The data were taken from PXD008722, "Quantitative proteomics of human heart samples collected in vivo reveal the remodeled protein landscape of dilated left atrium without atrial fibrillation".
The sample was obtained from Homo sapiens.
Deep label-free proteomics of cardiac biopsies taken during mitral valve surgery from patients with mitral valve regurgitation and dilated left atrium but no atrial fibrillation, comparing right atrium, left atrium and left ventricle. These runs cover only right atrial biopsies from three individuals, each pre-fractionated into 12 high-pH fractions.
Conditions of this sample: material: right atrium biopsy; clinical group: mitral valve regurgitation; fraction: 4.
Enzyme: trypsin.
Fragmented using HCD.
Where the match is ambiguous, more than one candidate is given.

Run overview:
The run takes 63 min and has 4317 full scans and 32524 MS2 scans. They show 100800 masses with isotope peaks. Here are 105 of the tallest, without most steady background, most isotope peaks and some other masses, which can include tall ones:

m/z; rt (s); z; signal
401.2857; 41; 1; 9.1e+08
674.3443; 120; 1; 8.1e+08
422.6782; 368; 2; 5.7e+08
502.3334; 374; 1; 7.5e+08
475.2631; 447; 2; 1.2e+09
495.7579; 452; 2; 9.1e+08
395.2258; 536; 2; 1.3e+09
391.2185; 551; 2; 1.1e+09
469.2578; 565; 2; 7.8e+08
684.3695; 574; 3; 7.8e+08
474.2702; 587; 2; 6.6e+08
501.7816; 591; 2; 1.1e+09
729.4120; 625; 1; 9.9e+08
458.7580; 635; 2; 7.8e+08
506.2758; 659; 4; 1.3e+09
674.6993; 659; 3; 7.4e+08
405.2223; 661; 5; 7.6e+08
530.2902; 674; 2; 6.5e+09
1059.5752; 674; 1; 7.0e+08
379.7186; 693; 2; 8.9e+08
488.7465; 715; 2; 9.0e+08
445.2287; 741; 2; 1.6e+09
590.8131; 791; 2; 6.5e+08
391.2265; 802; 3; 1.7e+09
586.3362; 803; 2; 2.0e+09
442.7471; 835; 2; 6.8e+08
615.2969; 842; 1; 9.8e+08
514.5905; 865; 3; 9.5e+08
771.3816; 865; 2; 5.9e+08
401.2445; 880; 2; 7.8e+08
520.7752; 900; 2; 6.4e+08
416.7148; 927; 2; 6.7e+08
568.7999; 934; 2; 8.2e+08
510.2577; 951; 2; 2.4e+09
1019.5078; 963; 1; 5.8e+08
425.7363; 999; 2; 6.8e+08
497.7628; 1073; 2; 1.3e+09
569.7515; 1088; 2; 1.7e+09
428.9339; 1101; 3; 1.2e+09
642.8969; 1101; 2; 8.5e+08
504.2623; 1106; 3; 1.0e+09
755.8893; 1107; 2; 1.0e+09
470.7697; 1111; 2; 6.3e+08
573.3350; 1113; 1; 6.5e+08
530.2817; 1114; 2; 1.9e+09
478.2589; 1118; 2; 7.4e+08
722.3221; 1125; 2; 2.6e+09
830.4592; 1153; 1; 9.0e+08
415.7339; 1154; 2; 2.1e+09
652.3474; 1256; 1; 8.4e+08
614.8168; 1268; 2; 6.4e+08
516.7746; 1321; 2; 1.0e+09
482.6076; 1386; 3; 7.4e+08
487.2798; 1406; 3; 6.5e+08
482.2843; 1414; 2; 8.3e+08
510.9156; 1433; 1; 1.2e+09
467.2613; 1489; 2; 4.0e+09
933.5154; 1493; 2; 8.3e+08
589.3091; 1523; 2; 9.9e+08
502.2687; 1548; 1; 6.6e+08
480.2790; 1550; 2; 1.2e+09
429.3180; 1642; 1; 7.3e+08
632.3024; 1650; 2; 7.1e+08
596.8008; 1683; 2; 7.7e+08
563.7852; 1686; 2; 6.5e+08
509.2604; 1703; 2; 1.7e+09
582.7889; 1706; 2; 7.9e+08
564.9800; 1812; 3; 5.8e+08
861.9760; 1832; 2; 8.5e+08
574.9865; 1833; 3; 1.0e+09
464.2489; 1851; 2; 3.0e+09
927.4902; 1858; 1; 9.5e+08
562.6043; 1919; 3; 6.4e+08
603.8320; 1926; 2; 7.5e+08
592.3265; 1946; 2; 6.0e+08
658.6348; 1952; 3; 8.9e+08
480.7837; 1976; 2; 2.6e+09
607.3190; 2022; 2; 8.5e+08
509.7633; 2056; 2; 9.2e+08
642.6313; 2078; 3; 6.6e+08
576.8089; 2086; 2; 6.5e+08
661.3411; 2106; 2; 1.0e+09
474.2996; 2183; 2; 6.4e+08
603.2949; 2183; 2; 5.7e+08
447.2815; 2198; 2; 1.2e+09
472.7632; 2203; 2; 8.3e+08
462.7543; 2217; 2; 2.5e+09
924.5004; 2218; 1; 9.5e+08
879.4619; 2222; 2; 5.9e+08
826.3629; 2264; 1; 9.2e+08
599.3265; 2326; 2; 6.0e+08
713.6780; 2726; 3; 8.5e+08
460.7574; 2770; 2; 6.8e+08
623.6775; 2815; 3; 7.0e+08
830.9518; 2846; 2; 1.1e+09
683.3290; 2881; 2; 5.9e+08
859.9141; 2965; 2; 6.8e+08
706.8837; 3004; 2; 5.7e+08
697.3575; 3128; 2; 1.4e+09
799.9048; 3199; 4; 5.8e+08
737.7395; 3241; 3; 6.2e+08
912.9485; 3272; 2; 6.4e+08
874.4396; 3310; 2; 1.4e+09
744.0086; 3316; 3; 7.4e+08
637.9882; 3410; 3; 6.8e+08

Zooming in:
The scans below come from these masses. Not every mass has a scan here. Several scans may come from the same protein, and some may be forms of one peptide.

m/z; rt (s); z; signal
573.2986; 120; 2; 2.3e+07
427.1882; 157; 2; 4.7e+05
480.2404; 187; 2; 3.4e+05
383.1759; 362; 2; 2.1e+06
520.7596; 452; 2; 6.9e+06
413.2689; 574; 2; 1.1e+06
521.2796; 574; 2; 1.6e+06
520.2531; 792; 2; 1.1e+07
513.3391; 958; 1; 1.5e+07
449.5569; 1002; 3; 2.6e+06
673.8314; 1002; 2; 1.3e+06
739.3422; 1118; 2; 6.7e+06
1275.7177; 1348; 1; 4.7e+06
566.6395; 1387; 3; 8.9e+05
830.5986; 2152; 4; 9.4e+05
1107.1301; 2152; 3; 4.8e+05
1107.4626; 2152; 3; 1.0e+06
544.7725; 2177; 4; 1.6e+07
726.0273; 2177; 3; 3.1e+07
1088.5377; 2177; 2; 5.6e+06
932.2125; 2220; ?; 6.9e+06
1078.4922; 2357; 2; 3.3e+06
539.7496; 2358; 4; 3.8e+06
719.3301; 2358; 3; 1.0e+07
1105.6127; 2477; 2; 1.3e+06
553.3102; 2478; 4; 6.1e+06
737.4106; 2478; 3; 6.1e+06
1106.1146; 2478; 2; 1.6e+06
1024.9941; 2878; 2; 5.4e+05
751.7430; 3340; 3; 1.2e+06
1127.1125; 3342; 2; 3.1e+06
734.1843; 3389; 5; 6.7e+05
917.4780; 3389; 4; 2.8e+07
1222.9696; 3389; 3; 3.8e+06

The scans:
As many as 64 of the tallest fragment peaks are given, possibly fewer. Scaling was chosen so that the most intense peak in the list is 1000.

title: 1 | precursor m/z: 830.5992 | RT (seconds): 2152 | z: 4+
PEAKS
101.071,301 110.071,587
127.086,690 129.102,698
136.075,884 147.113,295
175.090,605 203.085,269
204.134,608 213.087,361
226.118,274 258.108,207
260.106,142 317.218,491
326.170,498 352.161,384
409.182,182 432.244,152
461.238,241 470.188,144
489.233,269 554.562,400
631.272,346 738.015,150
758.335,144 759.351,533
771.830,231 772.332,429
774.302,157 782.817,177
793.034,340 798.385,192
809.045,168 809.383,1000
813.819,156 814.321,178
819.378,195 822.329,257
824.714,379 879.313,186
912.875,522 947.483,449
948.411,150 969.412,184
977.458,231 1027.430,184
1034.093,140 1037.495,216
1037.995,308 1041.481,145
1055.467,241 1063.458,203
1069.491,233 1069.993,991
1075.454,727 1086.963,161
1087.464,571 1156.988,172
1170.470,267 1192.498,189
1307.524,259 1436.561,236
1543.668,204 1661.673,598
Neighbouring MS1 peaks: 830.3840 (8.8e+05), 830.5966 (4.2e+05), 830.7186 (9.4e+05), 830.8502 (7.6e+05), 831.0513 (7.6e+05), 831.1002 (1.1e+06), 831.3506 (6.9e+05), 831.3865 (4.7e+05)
ID: AMQEC(cam)MQKYPDLYPQEDEDEEEEREK - 99%
Fragment ions:
mz,ion
136.075,Y immonium
1075.454,y17^2
129.102,y1-H2O
175.090,a2
1661.673,y13
912.875,y14^2
326.170,PDL internal
554.562,y13^3
101.071,Q immonium
147.113,y1
203.085,b2
489.233,YPDL internal
1170.470,b9
1307.524,y10
822.329,y13-H2O^2
1436.561,y11
1063.458,y8
819.378,y6
1192.498,y9
879.313,b7
969.412,y15^2
782.817,y12^2
1156.988,y18^2
774.302,y12-NH3^2
948.411,y7
470.188,PQED internal

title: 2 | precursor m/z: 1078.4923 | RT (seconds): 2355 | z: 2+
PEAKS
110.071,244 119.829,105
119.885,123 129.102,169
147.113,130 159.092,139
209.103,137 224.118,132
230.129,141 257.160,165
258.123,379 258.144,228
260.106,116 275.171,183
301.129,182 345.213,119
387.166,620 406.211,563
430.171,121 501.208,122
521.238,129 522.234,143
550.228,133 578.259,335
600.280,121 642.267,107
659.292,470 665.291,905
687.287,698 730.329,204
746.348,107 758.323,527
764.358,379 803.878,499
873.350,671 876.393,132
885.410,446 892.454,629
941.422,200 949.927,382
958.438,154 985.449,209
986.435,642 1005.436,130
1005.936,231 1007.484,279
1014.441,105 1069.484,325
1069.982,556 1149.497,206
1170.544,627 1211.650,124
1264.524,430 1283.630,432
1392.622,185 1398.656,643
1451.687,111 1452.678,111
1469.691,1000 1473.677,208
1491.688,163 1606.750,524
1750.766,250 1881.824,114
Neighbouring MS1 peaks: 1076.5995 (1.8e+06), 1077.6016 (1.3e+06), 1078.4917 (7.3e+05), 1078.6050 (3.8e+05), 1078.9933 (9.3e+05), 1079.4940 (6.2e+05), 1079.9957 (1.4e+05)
ID: WAEYHADIYDKVSGDMQK - 99%
Fragment ions:
mz,ion
1469.691,y13
665.291,y6
687.287,b5
873.350,b7
1398.656,y12
986.435,b8
892.454,y8
1170.544,y10
387.166,b3
406.211,y3
1069.982,parent-NH3^2
758.323,b6
1606.750,y14
803.878,y14^2
659.292,a5
885.410,y15^2
1283.630,y11
1264.524,b10
949.927,y16^2
258.123,b2
764.358,y7
578.259,y5
1069.484,parent-H2O^2
1007.484,y9
1750.766,b15
110.071,H immonium
1005.936,b17^2 M+1
258.144,y2-NH3
985.449,y17^2
1473.677,b12-H2O
1149.497,b9
730.329,a6
1392.622,b11
275.171,y2
301.129,YH internal
129.102,y1-H2O
257.160,y2-H2O
1491.688,b12
958.438,a8
522.234,a4
230.129,a2
159.092,W immonium
209.103,HA internal
550.228,b4
147.113,y1
1005.436,b17^2
521.238,y4
501.208,AEYH internal
430.171,EYH internal
260.106,MQ internal
1452.678,y13-H2O M+1
1451.687,y13-H2O
746.348,b12^2

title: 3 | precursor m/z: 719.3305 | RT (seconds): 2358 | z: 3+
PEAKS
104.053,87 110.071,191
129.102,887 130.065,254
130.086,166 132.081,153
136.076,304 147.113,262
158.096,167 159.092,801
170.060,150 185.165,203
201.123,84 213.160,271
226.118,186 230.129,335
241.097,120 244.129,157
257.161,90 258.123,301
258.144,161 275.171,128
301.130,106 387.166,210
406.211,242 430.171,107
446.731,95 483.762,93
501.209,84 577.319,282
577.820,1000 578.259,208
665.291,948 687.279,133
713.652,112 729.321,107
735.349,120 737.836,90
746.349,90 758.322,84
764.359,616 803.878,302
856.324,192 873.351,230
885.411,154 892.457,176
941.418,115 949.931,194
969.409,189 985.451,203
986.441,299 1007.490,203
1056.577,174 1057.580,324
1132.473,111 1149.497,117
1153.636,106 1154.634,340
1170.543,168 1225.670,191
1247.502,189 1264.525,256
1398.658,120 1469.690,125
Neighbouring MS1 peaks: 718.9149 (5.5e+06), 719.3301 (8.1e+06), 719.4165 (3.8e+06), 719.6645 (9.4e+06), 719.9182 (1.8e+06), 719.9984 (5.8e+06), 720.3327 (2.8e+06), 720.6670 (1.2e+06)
The same neutral mass as scan 2, at another charge and at about the same time. The peaks in common include that scan's y9, y10, y12, y13, y14^2, y15^2, y16^2 and y17^2.
ID: WAEYHADIYDKVSGDMQK - 99%
Fragment ions:
mz,ion
665.291,y6
129.102,y1-H2O
159.092,W immonium
764.359,y7
230.129,a2
136.076,Y immonium
803.878,y14^2
258.123,b2
986.441,b8
147.113,y1
1264.525,b10
406.211,y3
873.351,b7
387.166,b3
578.259,y5
985.451,y17^2
1007.490,y9
949.931,y16^2
110.071,H immonium
892.457,y8
1170.543,y10
130.086,y1-NH3
258.144,y2-NH3
244.129,DK internal
885.411,y15^2
275.171,y2
1469.690,y13
1398.658,y12
735.349,y13^2
1149.497,b9
713.652,parent-NH3^3
430.171,EYH internal
301.130,YH internal
446.731,y8^2
257.161,y2-H2O
746.349,b12^2
737.836,b12-NH3^2
104.053,M immonium
501.209,AEYH internal
758.322,b6

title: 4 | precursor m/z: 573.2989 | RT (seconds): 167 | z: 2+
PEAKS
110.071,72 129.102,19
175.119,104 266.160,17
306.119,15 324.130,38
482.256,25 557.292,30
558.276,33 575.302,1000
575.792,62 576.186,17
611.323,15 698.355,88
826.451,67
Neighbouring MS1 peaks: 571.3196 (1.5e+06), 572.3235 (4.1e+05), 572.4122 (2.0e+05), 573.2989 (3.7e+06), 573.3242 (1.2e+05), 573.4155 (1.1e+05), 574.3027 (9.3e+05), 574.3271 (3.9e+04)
ID: unidentified

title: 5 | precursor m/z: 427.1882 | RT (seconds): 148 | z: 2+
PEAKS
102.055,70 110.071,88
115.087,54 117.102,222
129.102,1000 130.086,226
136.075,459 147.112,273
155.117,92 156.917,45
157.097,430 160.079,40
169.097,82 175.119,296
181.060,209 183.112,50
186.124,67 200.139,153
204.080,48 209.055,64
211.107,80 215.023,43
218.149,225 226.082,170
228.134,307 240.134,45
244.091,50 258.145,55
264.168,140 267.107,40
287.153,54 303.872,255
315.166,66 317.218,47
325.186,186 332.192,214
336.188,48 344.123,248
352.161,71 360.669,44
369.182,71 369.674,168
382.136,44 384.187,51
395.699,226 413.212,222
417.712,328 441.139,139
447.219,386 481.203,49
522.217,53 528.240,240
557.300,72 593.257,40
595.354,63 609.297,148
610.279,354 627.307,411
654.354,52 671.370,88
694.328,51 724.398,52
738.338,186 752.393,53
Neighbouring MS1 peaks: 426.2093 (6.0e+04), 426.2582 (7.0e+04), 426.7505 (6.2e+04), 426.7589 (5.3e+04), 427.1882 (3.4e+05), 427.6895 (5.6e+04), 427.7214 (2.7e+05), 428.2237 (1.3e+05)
ID: ENYDNAK - 98%
Fragment ions:
mz,ion
129.102,y1-H2O
136.075,Y immonium
447.219,y4
610.279,y5
147.112,y1
130.086,y1-NH3
218.149,y2
332.192,y3
226.082,b2-H2O
200.139,y2-H2O
102.055,a1
315.166,y3-NH3
244.091,b2
593.257,y5-NH3

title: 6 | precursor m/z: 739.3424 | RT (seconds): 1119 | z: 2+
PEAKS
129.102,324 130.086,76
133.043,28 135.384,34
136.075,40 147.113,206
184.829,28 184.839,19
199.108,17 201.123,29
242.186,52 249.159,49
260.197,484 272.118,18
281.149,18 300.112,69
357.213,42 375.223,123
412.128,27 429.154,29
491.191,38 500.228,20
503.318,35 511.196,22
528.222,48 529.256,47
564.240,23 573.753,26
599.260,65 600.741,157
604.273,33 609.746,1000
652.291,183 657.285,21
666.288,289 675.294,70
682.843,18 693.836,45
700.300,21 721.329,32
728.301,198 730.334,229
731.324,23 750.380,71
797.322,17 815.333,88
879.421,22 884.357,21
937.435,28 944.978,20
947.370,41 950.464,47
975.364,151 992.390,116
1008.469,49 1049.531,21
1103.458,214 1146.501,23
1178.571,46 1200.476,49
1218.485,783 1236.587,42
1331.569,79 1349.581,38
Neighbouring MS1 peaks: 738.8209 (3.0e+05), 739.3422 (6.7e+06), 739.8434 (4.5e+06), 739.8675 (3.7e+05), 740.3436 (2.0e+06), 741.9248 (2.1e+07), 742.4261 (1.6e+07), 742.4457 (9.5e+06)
ID: C(pyrocam)REVAESC(cam)KDIK - 75%
Fragment ions:
mz,ion
609.746,b10^2
1218.485,b10
260.197,y2
129.102,y1-H2O
666.288,b11^2
730.334,parent-H2O^2
1103.458,b9
147.113,y1
728.301,b6
600.741,b10-H2O^2
975.364,b8
375.223,y3
815.333,b7
1331.569,b11
130.086,y1-NH3
750.380,y6
300.112,b2
599.260,b5
242.186,y2-H2O
1200.476,b10-H2O
528.222,b4
950.464,y8
1178.571,y10
357.213,y3-H2O
947.370,a8
491.191,SC(cam)KD internal
503.318,y4
429.154,b3
133.043,C(cam) immonium
412.128,b3-NH3
511.196,b4-NH3
879.421,y7
657.285,b11-H2O^2
1049.531,y9
500.228,a4
272.118,a2
797.322,b7-H2O

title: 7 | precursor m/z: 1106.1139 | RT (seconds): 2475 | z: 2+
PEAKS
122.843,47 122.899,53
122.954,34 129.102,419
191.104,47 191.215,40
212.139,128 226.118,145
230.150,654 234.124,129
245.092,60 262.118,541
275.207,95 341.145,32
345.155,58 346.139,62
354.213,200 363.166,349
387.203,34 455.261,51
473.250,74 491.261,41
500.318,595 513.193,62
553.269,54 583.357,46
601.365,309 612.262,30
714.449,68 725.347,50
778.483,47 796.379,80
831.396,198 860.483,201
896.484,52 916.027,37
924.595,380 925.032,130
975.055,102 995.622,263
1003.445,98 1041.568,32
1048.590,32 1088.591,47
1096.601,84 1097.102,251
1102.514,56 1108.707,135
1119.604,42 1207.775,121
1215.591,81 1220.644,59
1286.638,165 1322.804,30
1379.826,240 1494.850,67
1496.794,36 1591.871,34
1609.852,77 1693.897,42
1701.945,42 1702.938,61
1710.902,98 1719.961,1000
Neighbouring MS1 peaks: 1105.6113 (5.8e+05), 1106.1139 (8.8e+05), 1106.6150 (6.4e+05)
ID: NFTKPQDGDVIAPLITPQKK isolated at M+1 - 99%
Fragment ions:
mz,ion
1719.961,y16
230.150,TK internal
500.318,y4
262.118,b2
129.102,y1-H2O
363.166,b3
601.365,y5
995.622,y9
1097.102,parent-NH3^2
1379.826,y13
860.483,y16^2
354.213,KPQ internal
831.396,b7
1286.638,b12
226.118,PQ internal
1108.707,y10
234.124,a2
212.139,TK-H2O internal
1207.775,y11
975.055,y18^2
1003.445,b9
1710.902,b16
275.207,y2
1096.601,parent-H2O^2
1215.591,b11
1609.852,b15
473.250,b4-H2O
714.449,y6
1494.850,y14
513.193,PQDGD internal
346.139,b3-NH3
1702.938,y16-NH3
245.092,b2-NH3
345.155,b3-H2O
1102.514,b10
455.261,TKPQ internal
583.357,y5-H2O
1701.945,y16-H2O
491.261,b4
916.027,y17-NH3^2
341.145,PQD internal
1048.590,y19^2
612.262,PQDGDV internal
1322.804,y12

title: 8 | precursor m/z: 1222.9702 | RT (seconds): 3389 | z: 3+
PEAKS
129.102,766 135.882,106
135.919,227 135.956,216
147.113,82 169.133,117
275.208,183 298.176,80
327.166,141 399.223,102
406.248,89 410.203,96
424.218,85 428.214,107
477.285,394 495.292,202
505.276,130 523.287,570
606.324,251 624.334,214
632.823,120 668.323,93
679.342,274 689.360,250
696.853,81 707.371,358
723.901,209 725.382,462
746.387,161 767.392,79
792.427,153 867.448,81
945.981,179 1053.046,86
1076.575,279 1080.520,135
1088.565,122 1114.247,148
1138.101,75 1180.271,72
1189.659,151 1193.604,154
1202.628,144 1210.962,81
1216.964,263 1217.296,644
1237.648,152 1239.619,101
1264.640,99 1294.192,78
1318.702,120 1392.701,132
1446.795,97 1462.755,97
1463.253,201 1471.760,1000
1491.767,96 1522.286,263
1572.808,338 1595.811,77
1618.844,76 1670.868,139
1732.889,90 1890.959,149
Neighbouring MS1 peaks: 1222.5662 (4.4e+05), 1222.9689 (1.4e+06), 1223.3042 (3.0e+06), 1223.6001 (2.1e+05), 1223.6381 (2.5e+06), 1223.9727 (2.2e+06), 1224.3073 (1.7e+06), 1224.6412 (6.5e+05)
ID: (pyro)-QSKPVTTPEEIAQVATISANGDKEIGNIISDAMKK - 99%
Fragment ions:
mz,ion
1471.760,y28^2
129.102,y1-H2O
1217.296,parent-NH3^3
523.287,b5
725.382,b7
477.285,y4
707.371,b7-H2O
1572.808,y30^2
1076.575,y10
679.342,y6
1522.286,y29^2
1216.964,parent-H2O^3
606.324,b6-H2O
624.334,b6
723.901,y13^2
495.292,a5
1463.253,y28-NH3^2
275.208,y2
945.981,y18^2
746.387,b14^2
1193.604,b11
792.427,y7
1237.648,y24^2
1189.659,y11
1890.959,y18
1114.247,y32^3
327.166,b3
1670.868,y32^2
1080.520,b10
1392.701,b13
505.276,b5-H2O
1088.565,y21^2
1318.702,y12
632.823,b12^2
399.223,PVTT internal
1239.619,b24^2
1264.640,b12
1446.795,y13
1462.755,y28-H2O^2
1491.767,b14
668.323,PEEIAQ internal
1732.889,y16
406.248,y3
1053.046,y20^2
424.218,b4
147.113,y1
696.853,b13^2
298.176,PVT internal
1294.192,y25^2
1595.811,b31^2
1618.844,y15
1138.101,y22^2

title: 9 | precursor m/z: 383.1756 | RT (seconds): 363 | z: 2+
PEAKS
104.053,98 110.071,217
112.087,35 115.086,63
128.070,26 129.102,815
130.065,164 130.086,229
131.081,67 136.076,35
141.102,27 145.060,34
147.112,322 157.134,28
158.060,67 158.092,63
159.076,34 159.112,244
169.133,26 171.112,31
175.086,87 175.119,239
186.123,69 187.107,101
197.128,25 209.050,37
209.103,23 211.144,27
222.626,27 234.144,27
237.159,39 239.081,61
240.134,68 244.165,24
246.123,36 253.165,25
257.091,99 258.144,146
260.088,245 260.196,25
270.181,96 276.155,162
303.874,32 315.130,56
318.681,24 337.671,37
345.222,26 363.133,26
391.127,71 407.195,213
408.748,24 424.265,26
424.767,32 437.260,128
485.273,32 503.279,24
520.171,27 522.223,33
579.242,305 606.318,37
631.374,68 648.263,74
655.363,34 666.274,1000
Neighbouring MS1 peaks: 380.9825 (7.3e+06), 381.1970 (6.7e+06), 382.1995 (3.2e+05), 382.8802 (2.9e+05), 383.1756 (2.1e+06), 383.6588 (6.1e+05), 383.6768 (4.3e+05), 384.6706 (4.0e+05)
ID: VSGDMQ(deam)K - 99%
Fragment ions:
mz,ion
666.274,y6
129.102,y1-H2O
147.112,y1
579.242,y5
260.088,SGD internal
159.112,a2
130.086,y1-NH3
407.195,y3
276.155,y2
258.144,y2-H2O
187.107,b2
104.053,M immonium
648.263,y6-H2O
391.127,SGDM internal
145.060,SG internal
522.223,y4

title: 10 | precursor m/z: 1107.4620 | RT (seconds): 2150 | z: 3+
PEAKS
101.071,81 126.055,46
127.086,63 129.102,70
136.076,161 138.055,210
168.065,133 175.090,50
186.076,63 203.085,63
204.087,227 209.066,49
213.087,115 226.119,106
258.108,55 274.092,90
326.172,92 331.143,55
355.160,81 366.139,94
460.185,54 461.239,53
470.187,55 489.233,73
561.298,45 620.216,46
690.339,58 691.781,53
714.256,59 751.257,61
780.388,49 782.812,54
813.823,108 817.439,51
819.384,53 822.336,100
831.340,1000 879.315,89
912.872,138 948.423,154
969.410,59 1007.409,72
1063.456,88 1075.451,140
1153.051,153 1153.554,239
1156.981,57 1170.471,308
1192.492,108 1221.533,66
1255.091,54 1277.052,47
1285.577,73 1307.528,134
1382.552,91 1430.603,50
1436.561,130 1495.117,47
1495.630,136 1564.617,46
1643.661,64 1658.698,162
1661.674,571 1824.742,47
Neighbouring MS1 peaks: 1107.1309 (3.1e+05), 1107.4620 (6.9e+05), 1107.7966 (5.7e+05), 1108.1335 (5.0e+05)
ID: AMQEC(cam)MQKYPDLYPQEDEDEEEEREK isolated at M+1 - 99%
Fragment ions:
mz,ion
831.340,y13^2
1661.674,y13
1170.471,b9
1658.698,b13
136.076,Y immonium
948.423,y7
1075.451,y17^2
912.872,y14^2
1495.630,b12
1307.528,y10
1436.561,y11
213.087,PD internal
1192.492,y9
226.119,PQ internal
822.336,y13-H2O^2
326.172,PDL internal
1382.552,b11
879.315,b7
1063.456,y8
355.160,PQE internal
101.071,Q immonium
489.233,YPDL internal
1007.409,b8
129.102,y1-H2O
1643.661,y13-H2O
203.085,b2
751.257,b6
969.410,y15^2
714.256,PQEDED internal
690.339,y5
1156.981,y18^2
258.108,QE internal
470.187,PQED internal
331.143,b3
460.185,b4
782.812,y12^2
819.384,y6
691.781,b11^2
175.090,a2
1430.603,y22^2
1495.117,y23^2
1824.742,y14
1564.617,y12
620.216,b5
561.298,y4

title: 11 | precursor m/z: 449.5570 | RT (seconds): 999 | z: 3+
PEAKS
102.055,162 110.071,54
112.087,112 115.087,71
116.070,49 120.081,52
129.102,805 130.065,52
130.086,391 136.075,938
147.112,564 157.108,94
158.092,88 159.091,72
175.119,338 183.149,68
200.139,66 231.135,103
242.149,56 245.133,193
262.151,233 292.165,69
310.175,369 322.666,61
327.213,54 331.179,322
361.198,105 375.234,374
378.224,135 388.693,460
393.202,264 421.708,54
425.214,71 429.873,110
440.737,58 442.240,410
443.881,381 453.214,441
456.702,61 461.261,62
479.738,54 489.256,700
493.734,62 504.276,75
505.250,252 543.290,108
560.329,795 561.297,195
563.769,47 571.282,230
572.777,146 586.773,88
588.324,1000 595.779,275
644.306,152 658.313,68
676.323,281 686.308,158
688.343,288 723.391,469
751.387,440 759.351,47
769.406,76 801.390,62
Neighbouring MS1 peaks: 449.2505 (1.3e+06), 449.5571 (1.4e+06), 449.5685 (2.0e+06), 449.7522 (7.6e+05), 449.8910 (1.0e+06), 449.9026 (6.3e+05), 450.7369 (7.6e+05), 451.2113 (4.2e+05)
ID: RGLDEDRGSWR - 99%
Fragment ions:
mz,ion
388.693,y6^2
453.214,y7^2
442.240,b4
443.881,parent-NH3^3
175.119,y1
331.179,y5^2
595.779,y10^2
505.250,y4
571.282,b5
102.055,E immonium
686.308,b6
112.087,R-NH3 immonium
543.290,a5
361.198,y2
157.108,y1-H2O
158.092,y1-NH3
586.773,b10^2
159.091,W immonium
425.214,b4-NH3
658.313,a6
493.734,b9^2
322.666,y5-NH3^2
327.213,b3
421.708,b7^2
759.351,y6-NH3

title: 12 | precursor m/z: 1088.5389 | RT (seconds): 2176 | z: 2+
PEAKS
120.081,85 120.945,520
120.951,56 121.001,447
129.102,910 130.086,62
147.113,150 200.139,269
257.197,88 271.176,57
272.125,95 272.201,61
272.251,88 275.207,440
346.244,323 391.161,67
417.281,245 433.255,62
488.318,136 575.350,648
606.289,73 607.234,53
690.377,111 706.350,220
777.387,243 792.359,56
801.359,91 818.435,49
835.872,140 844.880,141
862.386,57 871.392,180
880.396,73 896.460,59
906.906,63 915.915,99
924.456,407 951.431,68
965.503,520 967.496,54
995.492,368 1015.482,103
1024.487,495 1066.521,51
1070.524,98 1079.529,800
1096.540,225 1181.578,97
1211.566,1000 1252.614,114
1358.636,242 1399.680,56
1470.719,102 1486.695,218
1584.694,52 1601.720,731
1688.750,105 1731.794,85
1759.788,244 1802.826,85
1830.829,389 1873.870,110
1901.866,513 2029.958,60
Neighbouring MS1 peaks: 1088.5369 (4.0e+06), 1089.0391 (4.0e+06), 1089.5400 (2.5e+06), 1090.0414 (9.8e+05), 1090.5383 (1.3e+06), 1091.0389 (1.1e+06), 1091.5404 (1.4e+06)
ID: RLYGSEAFATDFQDSAAAKK - 99%
Fragment ions:
mz,ion
1211.566,b11
129.102,y1-H2O
1079.529,parent-H2O^2
1601.720,b14
575.350,y6
965.503,y9
1901.866,b18
275.207,y2
924.456,b8
1830.829,b17
995.492,b9
346.244,y3
200.139,AK internal
417.281,y4
1759.788,b16
777.387,b7
1358.636,b12
1096.540,b10
706.350,b6
1486.695,b13
871.392,b16-H2O^2
147.113,y1
844.880,b15^2
835.872,b15-H2O^2
488.318,y5
1252.614,y12
690.377,y7
1873.870,a18
1688.750,b15
1015.482,b19^2
1470.719,y14
915.915,b17^2
1181.578,y11
801.359,b14^2
257.197,y2-H2O
120.081,F immonium
1731.794,a16
1802.826,a17
880.396,b16^2
606.289,b11^2
951.431,b18^2
391.161,DFQ internal
906.906,b17-H2O^2
130.086,y1-NH3
433.255,b3
2029.958,b19
896.460,a8
271.176,AAK internal
1399.680,y13
792.359,b14-H2O^2
967.496,a9
1584.694,b14-NH3
818.435,y8

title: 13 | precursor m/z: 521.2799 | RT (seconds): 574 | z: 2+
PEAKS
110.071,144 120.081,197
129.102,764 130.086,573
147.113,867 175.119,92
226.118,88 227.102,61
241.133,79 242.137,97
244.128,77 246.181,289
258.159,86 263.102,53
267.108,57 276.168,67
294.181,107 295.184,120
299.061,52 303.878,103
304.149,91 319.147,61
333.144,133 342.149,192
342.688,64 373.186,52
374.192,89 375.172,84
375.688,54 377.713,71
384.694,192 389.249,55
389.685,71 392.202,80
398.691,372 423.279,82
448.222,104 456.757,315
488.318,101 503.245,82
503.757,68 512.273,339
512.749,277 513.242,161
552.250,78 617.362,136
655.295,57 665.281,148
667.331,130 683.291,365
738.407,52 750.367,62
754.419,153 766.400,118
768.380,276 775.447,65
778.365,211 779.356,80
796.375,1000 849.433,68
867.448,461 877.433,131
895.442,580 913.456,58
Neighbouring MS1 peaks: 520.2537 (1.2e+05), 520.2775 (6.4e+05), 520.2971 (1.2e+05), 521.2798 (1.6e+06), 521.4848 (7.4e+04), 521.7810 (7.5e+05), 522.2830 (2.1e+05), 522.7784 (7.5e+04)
ID: EHREMLVK - 99%
Fragment ions:
mz,ion
796.375,b6
147.113,y1
129.102,y1-H2O
895.442,b7
130.086,y1-NH3
867.448,a7
398.691,b6^2
683.291,b5
512.273,parent-H2O^2
456.757,y7^2
246.181,y2
768.380,a6
778.365,b6-H2O
342.149,b5^2
665.281,b5-H2O
110.071,H immonium
333.144,b5-H2O^2
877.433,b7-H2O
448.222,b7^2
779.356,b6-NH3
552.250,b4
389.685,b6-H2O^2
775.447,y6
267.108,b2
655.295,a5
Likely also present: QC(cam)HEVLTR, 2+, precursor 521.76. Ions: y1 175.119, y2 276.168, y3 389.249, y4 488.318, y5 617.362, y6 754.419

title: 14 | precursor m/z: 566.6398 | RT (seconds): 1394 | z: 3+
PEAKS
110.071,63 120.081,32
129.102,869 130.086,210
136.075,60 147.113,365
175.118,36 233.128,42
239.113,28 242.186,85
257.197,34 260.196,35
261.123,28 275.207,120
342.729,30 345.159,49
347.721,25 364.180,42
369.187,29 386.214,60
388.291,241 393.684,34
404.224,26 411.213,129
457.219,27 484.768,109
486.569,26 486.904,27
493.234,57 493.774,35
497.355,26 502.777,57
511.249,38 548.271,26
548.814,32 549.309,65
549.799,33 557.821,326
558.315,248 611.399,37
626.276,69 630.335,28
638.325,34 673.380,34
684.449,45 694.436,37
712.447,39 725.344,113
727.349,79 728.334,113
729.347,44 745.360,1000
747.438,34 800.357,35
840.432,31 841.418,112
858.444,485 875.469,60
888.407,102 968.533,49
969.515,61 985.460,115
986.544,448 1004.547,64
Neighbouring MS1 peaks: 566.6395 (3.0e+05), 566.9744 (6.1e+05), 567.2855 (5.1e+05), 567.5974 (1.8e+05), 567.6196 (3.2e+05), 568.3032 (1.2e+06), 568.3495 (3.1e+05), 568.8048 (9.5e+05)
ID: KRLVNTPYVDNSYK isolated at M+1 - 98%
Fragment ions:
mz,ion
129.102,y1-H2O
147.113,y1
130.086,y1-NH3
985.460,y8
725.344,y6
888.407,y7
626.276,y5
136.075,Y immonium
493.234,y8^2
684.449,a6
712.447,b6
511.249,y4
694.436,b6-H2O
611.399,b5
497.355,b4
347.721,b6-H2O^2

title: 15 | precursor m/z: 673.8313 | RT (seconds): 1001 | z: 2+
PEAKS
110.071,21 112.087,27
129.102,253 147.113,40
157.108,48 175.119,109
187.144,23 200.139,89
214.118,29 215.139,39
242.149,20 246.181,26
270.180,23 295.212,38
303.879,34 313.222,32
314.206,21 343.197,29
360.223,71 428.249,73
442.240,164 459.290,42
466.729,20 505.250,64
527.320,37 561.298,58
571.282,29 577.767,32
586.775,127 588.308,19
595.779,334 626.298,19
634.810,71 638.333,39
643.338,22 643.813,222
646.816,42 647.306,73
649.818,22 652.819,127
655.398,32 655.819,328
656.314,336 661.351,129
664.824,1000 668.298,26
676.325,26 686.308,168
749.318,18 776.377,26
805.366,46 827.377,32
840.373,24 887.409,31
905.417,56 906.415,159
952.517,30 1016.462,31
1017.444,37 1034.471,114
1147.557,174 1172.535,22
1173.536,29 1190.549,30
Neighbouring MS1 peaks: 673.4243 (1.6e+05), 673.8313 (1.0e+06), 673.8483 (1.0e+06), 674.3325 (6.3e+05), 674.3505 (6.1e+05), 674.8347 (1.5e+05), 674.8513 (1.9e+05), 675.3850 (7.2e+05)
Same neutral mass as scan 11, at another charge and at about the same time. The peaks in common include scan 11's b4, b5, b6, b10^2, y1, y4 and y10^2.
ID: RGLDEDRGSWR - 99%
Fragment ions:
mz,ion
664.824,parent-H2O^2
595.779,y10^2
686.308,b6
442.240,b4
661.351,y5
586.775,b10^2
175.119,y1
505.250,y4
905.417,y7
157.108,y1-H2O
577.767,b10-H2O^2
887.409,y7-H2O
1190.549,y10
1173.536,b10 M+1
571.282,b5
112.087,R-NH3 immonium
668.298,b6-H2O
776.377,y6
643.338,y5-H2O
1172.535,b10

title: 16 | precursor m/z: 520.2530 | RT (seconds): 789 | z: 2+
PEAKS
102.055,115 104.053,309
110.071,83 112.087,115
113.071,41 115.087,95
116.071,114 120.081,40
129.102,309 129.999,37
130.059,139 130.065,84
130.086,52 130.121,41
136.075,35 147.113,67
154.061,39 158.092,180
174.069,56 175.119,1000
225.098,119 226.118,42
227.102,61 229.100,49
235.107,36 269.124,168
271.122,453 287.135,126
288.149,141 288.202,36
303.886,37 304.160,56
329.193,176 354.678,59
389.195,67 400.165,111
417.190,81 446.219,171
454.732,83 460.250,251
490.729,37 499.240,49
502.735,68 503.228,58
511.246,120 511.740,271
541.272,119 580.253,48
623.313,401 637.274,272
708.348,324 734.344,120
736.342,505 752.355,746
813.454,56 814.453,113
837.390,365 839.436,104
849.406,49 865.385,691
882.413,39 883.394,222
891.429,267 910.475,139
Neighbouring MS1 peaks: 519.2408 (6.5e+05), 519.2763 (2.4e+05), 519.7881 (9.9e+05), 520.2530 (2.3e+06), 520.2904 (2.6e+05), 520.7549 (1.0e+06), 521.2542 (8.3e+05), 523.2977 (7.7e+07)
ID: MREYGVER - 99%
Fragment ions:
mz,ion
175.119,y1
752.355,y6
865.385,b7
736.342,b6
271.122,b2-NH3
623.313,y5
837.390,a7
708.348,a6
104.053,M immonium
637.274,b5
511.740,parent-NH3^2
891.429,y7-NH3
460.250,y4
158.092,y1-NH3
446.219,y7-NH3^2
288.149,b2
287.135,y2-NH3
734.344,y6-H2O
511.246,parent-H2O^2
102.055,E immonium
112.087,R-NH3 immonium
400.165,b3-NH3
454.732,y7^2
417.190,b3
389.195,a3
304.160,y2
580.253,b4
136.075,Y immonium

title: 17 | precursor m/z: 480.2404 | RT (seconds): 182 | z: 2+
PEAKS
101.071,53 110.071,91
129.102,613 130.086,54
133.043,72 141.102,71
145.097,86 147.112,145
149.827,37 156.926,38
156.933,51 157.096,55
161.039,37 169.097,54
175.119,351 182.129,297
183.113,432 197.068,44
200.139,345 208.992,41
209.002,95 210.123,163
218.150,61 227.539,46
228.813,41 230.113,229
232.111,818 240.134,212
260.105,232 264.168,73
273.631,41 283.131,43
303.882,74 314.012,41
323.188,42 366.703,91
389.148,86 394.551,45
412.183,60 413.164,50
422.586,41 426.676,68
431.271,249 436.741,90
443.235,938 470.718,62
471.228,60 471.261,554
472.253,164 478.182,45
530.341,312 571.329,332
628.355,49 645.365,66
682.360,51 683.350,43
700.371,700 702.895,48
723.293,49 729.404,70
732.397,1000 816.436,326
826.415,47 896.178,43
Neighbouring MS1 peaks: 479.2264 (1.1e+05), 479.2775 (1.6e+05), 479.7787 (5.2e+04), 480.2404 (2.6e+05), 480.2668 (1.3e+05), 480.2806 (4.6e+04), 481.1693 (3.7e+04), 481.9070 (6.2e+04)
ID: C(cam)VEKPGNR - 95%
Fragment ions:
mz,ion
443.235,y4
232.111,a2
700.371,y6
175.119,y1
571.329,y5
260.105,b2
389.148,b3
133.043,a1
471.228,parent-H2O^2
682.360,y6-H2O
683.350,y6-NH3

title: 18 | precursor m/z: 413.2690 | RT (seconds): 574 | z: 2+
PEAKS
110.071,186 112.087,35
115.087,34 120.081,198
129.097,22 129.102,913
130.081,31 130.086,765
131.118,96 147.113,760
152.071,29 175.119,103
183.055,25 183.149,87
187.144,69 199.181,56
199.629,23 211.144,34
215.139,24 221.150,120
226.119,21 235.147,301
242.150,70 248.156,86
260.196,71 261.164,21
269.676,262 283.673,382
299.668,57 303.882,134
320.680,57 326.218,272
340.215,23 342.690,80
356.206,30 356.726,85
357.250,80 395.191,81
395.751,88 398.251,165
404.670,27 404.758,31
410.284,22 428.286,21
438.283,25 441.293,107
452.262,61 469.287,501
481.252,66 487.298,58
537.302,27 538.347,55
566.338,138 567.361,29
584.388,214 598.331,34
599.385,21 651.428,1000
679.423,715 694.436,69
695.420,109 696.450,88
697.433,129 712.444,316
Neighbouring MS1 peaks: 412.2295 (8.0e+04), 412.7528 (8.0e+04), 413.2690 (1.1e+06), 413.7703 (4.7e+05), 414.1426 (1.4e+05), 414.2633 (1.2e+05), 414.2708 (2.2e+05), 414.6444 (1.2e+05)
ID: LQRAPLK - 99%
Fragment ions:
mz,ion
651.428,a6
129.102,y1-H2O
130.086,y1-NH3
147.113,y1
679.423,b6
469.287,b4
283.673,b5^2
712.444,y6
235.147,b4^2
584.388,y5
398.251,b3
566.338,b5
695.420,y6-NH3
441.293,a4
183.149,PL-CO internal
356.726,y6^2
357.250,y3
260.196,y2
242.150,b2
452.262,b4-NH3
538.347,a5
112.087,R-NH3 immonium
211.144,PL internal
404.758,parent-NH3^2
356.206,QRA internal
567.361,y5-NH3
438.283,RAPL internal
340.215,b6^2
428.286,y4

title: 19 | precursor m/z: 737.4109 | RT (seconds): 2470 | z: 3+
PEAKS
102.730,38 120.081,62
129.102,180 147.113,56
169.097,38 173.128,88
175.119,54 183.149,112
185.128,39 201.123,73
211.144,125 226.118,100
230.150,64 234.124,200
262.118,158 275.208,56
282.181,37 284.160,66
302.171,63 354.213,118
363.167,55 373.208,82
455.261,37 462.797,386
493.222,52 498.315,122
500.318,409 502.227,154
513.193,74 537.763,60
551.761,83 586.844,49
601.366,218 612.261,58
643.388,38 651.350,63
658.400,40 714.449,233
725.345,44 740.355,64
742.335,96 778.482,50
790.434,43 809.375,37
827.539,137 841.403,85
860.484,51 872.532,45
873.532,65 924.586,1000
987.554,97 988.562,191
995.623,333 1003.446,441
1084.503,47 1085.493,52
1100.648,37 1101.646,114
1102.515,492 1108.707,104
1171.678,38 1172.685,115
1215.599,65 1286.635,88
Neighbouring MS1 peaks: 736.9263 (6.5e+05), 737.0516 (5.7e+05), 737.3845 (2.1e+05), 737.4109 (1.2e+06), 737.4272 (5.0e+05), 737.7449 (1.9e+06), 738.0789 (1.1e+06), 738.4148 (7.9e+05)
ID: NFTKPQDGDVIAPLITPQKK - 99%
Fragment ions:
mz,ion
924.586,y8
1102.515,b10
1003.446,b9
500.318,y4
462.797,y8^2
995.623,y9
714.449,y6
601.366,y5
234.124,a2
129.102,y1-H2O
262.118,b2
502.227,b9^2
827.539,y7
211.144,PL internal
498.315,y9^2
354.213,KPQ internal
183.149,PL-CO internal
1108.707,y10
226.118,PQ internal
1286.635,b12
551.761,b10^2
513.193,PQDGD internal
1215.599,b11
230.150,TK internal
120.081,F immonium
612.261,PQDGDV internal
147.113,y1
275.208,y2
363.167,b3
493.222,b9-H2O^2
1085.493,b10-NH3
860.484,y16^2
1084.503,b10-H2O
185.128,IA internal
169.097,AP internal
455.261,TKPQ internal
282.181,IAP internal

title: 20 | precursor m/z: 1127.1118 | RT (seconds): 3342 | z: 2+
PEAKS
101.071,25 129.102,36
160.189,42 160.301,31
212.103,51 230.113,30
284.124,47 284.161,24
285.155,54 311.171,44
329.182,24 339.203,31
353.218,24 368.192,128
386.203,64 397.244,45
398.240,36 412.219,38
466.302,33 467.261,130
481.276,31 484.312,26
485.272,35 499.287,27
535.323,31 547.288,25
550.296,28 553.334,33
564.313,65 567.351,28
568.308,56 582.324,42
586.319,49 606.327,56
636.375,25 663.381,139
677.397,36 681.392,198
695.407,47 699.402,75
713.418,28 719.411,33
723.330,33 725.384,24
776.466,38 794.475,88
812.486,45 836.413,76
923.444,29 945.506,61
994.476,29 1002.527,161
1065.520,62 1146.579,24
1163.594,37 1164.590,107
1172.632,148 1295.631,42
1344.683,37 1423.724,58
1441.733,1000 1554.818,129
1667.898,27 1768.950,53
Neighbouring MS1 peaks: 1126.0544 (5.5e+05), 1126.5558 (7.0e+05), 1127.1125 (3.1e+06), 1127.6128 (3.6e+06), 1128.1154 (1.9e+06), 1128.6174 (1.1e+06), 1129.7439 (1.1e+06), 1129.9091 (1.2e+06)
ID: GVQTVTLIPGDGIGPEISAAVMK - 99%
Fragment ions:
mz,ion
1441.733,y15
681.392,b7-H2O
1002.527,y10
1172.632,y12
467.261,b5-H2O
1554.818,y16
368.192,b4-H2O
794.475,b8-H2O
699.402,b7
386.203,b4
945.506,y9
1423.724,y15-H2O
568.308,b6-H2O
606.327,y6
285.155,b3
1768.950,y18
212.103,QT-H2O internal
586.319,b6
284.124,GPE internal
812.486,b8
311.171,VQT-H2O internal
1344.683,y14
129.102,a2
485.272,b5
719.411,y7
230.113,QT internal
1667.898,y17
101.071,Q immonium
329.182,VQT internal

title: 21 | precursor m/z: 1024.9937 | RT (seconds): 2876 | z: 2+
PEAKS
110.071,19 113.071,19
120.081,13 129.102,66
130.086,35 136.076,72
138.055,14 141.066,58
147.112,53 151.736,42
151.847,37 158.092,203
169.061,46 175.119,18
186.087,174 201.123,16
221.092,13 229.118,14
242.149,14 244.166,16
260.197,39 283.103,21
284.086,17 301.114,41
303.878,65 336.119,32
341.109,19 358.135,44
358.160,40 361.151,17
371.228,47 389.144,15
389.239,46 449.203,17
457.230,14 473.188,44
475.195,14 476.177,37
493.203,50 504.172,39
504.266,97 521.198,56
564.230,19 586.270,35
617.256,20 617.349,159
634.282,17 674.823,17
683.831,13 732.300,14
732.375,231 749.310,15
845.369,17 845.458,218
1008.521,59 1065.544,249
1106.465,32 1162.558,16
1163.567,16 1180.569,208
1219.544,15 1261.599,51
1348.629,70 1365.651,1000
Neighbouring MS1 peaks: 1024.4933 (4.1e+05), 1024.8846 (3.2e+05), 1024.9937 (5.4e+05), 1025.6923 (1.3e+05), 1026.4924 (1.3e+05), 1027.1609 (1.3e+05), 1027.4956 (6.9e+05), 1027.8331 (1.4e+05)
ID: no reliable match

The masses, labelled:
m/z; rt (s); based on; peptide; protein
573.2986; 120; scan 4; no label; -
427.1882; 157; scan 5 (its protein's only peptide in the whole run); ENYDNAK; ATRNL1 (or a close relative) (rests on one peptide)
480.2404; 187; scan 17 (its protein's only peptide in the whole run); C(cam)VEKPGNR; TIMM8B (rests on one peptide)
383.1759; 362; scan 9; VSGDMQ(deam)K; PHPT1
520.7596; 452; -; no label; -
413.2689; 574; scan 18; LQRAPLK; PRKDC
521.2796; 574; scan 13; EHREMLVK; MRRF
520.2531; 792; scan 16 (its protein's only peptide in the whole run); MREYGVER; ECSIT (rests on one peptide)
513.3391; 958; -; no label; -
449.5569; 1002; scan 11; RGLDEDRGSWR; EIF3A
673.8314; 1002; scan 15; RGLDEDRGSWR; EIF3A
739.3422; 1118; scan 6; C(pyrocam)REVAESC(cam)KDIK (uncertain); IDH3A, if the peptide is right
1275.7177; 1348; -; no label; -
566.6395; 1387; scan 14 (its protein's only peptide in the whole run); KRLVNTPYVDNSYK isolated at M+1; LACTB (rests on one peptide)
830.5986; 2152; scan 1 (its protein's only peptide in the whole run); AMQEC(cam)MQKYPDLYPQEDEDEEEEREK; CHCHD4 (rests on one peptide)
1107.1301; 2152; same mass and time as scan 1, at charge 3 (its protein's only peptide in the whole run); AMQEC(cam)MQKYPDLYPQEDEDEEEEREK; CHCHD4 (rests on one peptide)
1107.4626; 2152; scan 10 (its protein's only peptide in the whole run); AMQEC(cam)MQKYPDLYPQEDEDEEEEREK isolated at M+1; CHCHD4 (rests on one peptide)
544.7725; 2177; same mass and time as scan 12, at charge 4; RLYGSEAFATDFQDSAAAKK; SERPINA3
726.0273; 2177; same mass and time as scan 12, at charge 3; RLYGSEAFATDFQDSAAAKK; SERPINA3
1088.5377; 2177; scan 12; RLYGSEAFATDFQDSAAAKK; SERPINA3
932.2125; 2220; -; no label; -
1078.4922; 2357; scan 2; WAEYHADIYDKVSGDMQK; PHPT1
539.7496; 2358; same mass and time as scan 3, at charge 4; WAEYHADIYDKVSGDMQK; PHPT1
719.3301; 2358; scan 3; WAEYHADIYDKVSGDMQK; PHPT1
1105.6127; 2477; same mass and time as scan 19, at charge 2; NFTKPQDGDVIAPLITPQKK; SAMHD1
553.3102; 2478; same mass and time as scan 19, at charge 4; NFTKPQDGDVIAPLITPQKK; SAMHD1
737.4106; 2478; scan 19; NFTKPQDGDVIAPLITPQKK; SAMHD1
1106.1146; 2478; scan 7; NFTKPQDGDVIAPLITPQKK isolated at M+1; SAMHD1
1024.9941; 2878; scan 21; no label; -
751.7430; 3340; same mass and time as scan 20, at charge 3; GVQTVTLIPGDGIGPEISAAVMK; IDH3A
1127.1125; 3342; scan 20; GVQTVTLIPGDGIGPEISAAVMK; IDH3A
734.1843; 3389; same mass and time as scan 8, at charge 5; (pyro)-QSKPVTTPEEIAQVATISANGDKEIGNIISDAMKK; HSPD1
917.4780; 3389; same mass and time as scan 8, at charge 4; (pyro)-QSKPVTTPEEIAQVATISANGDKEIGNIISDAMKK; HSPD1
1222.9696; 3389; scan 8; (pyro)-QSKPVTTPEEIAQVATISANGDKEIGNIISDAMKK; HSPD1

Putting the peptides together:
- Scans 2, 3 and 9: 2 peptides of 14 kDa phosphohistidine phosphatase (PHPT1, Q9NRX4). These scans cover residues 49-66 of its 125 residues.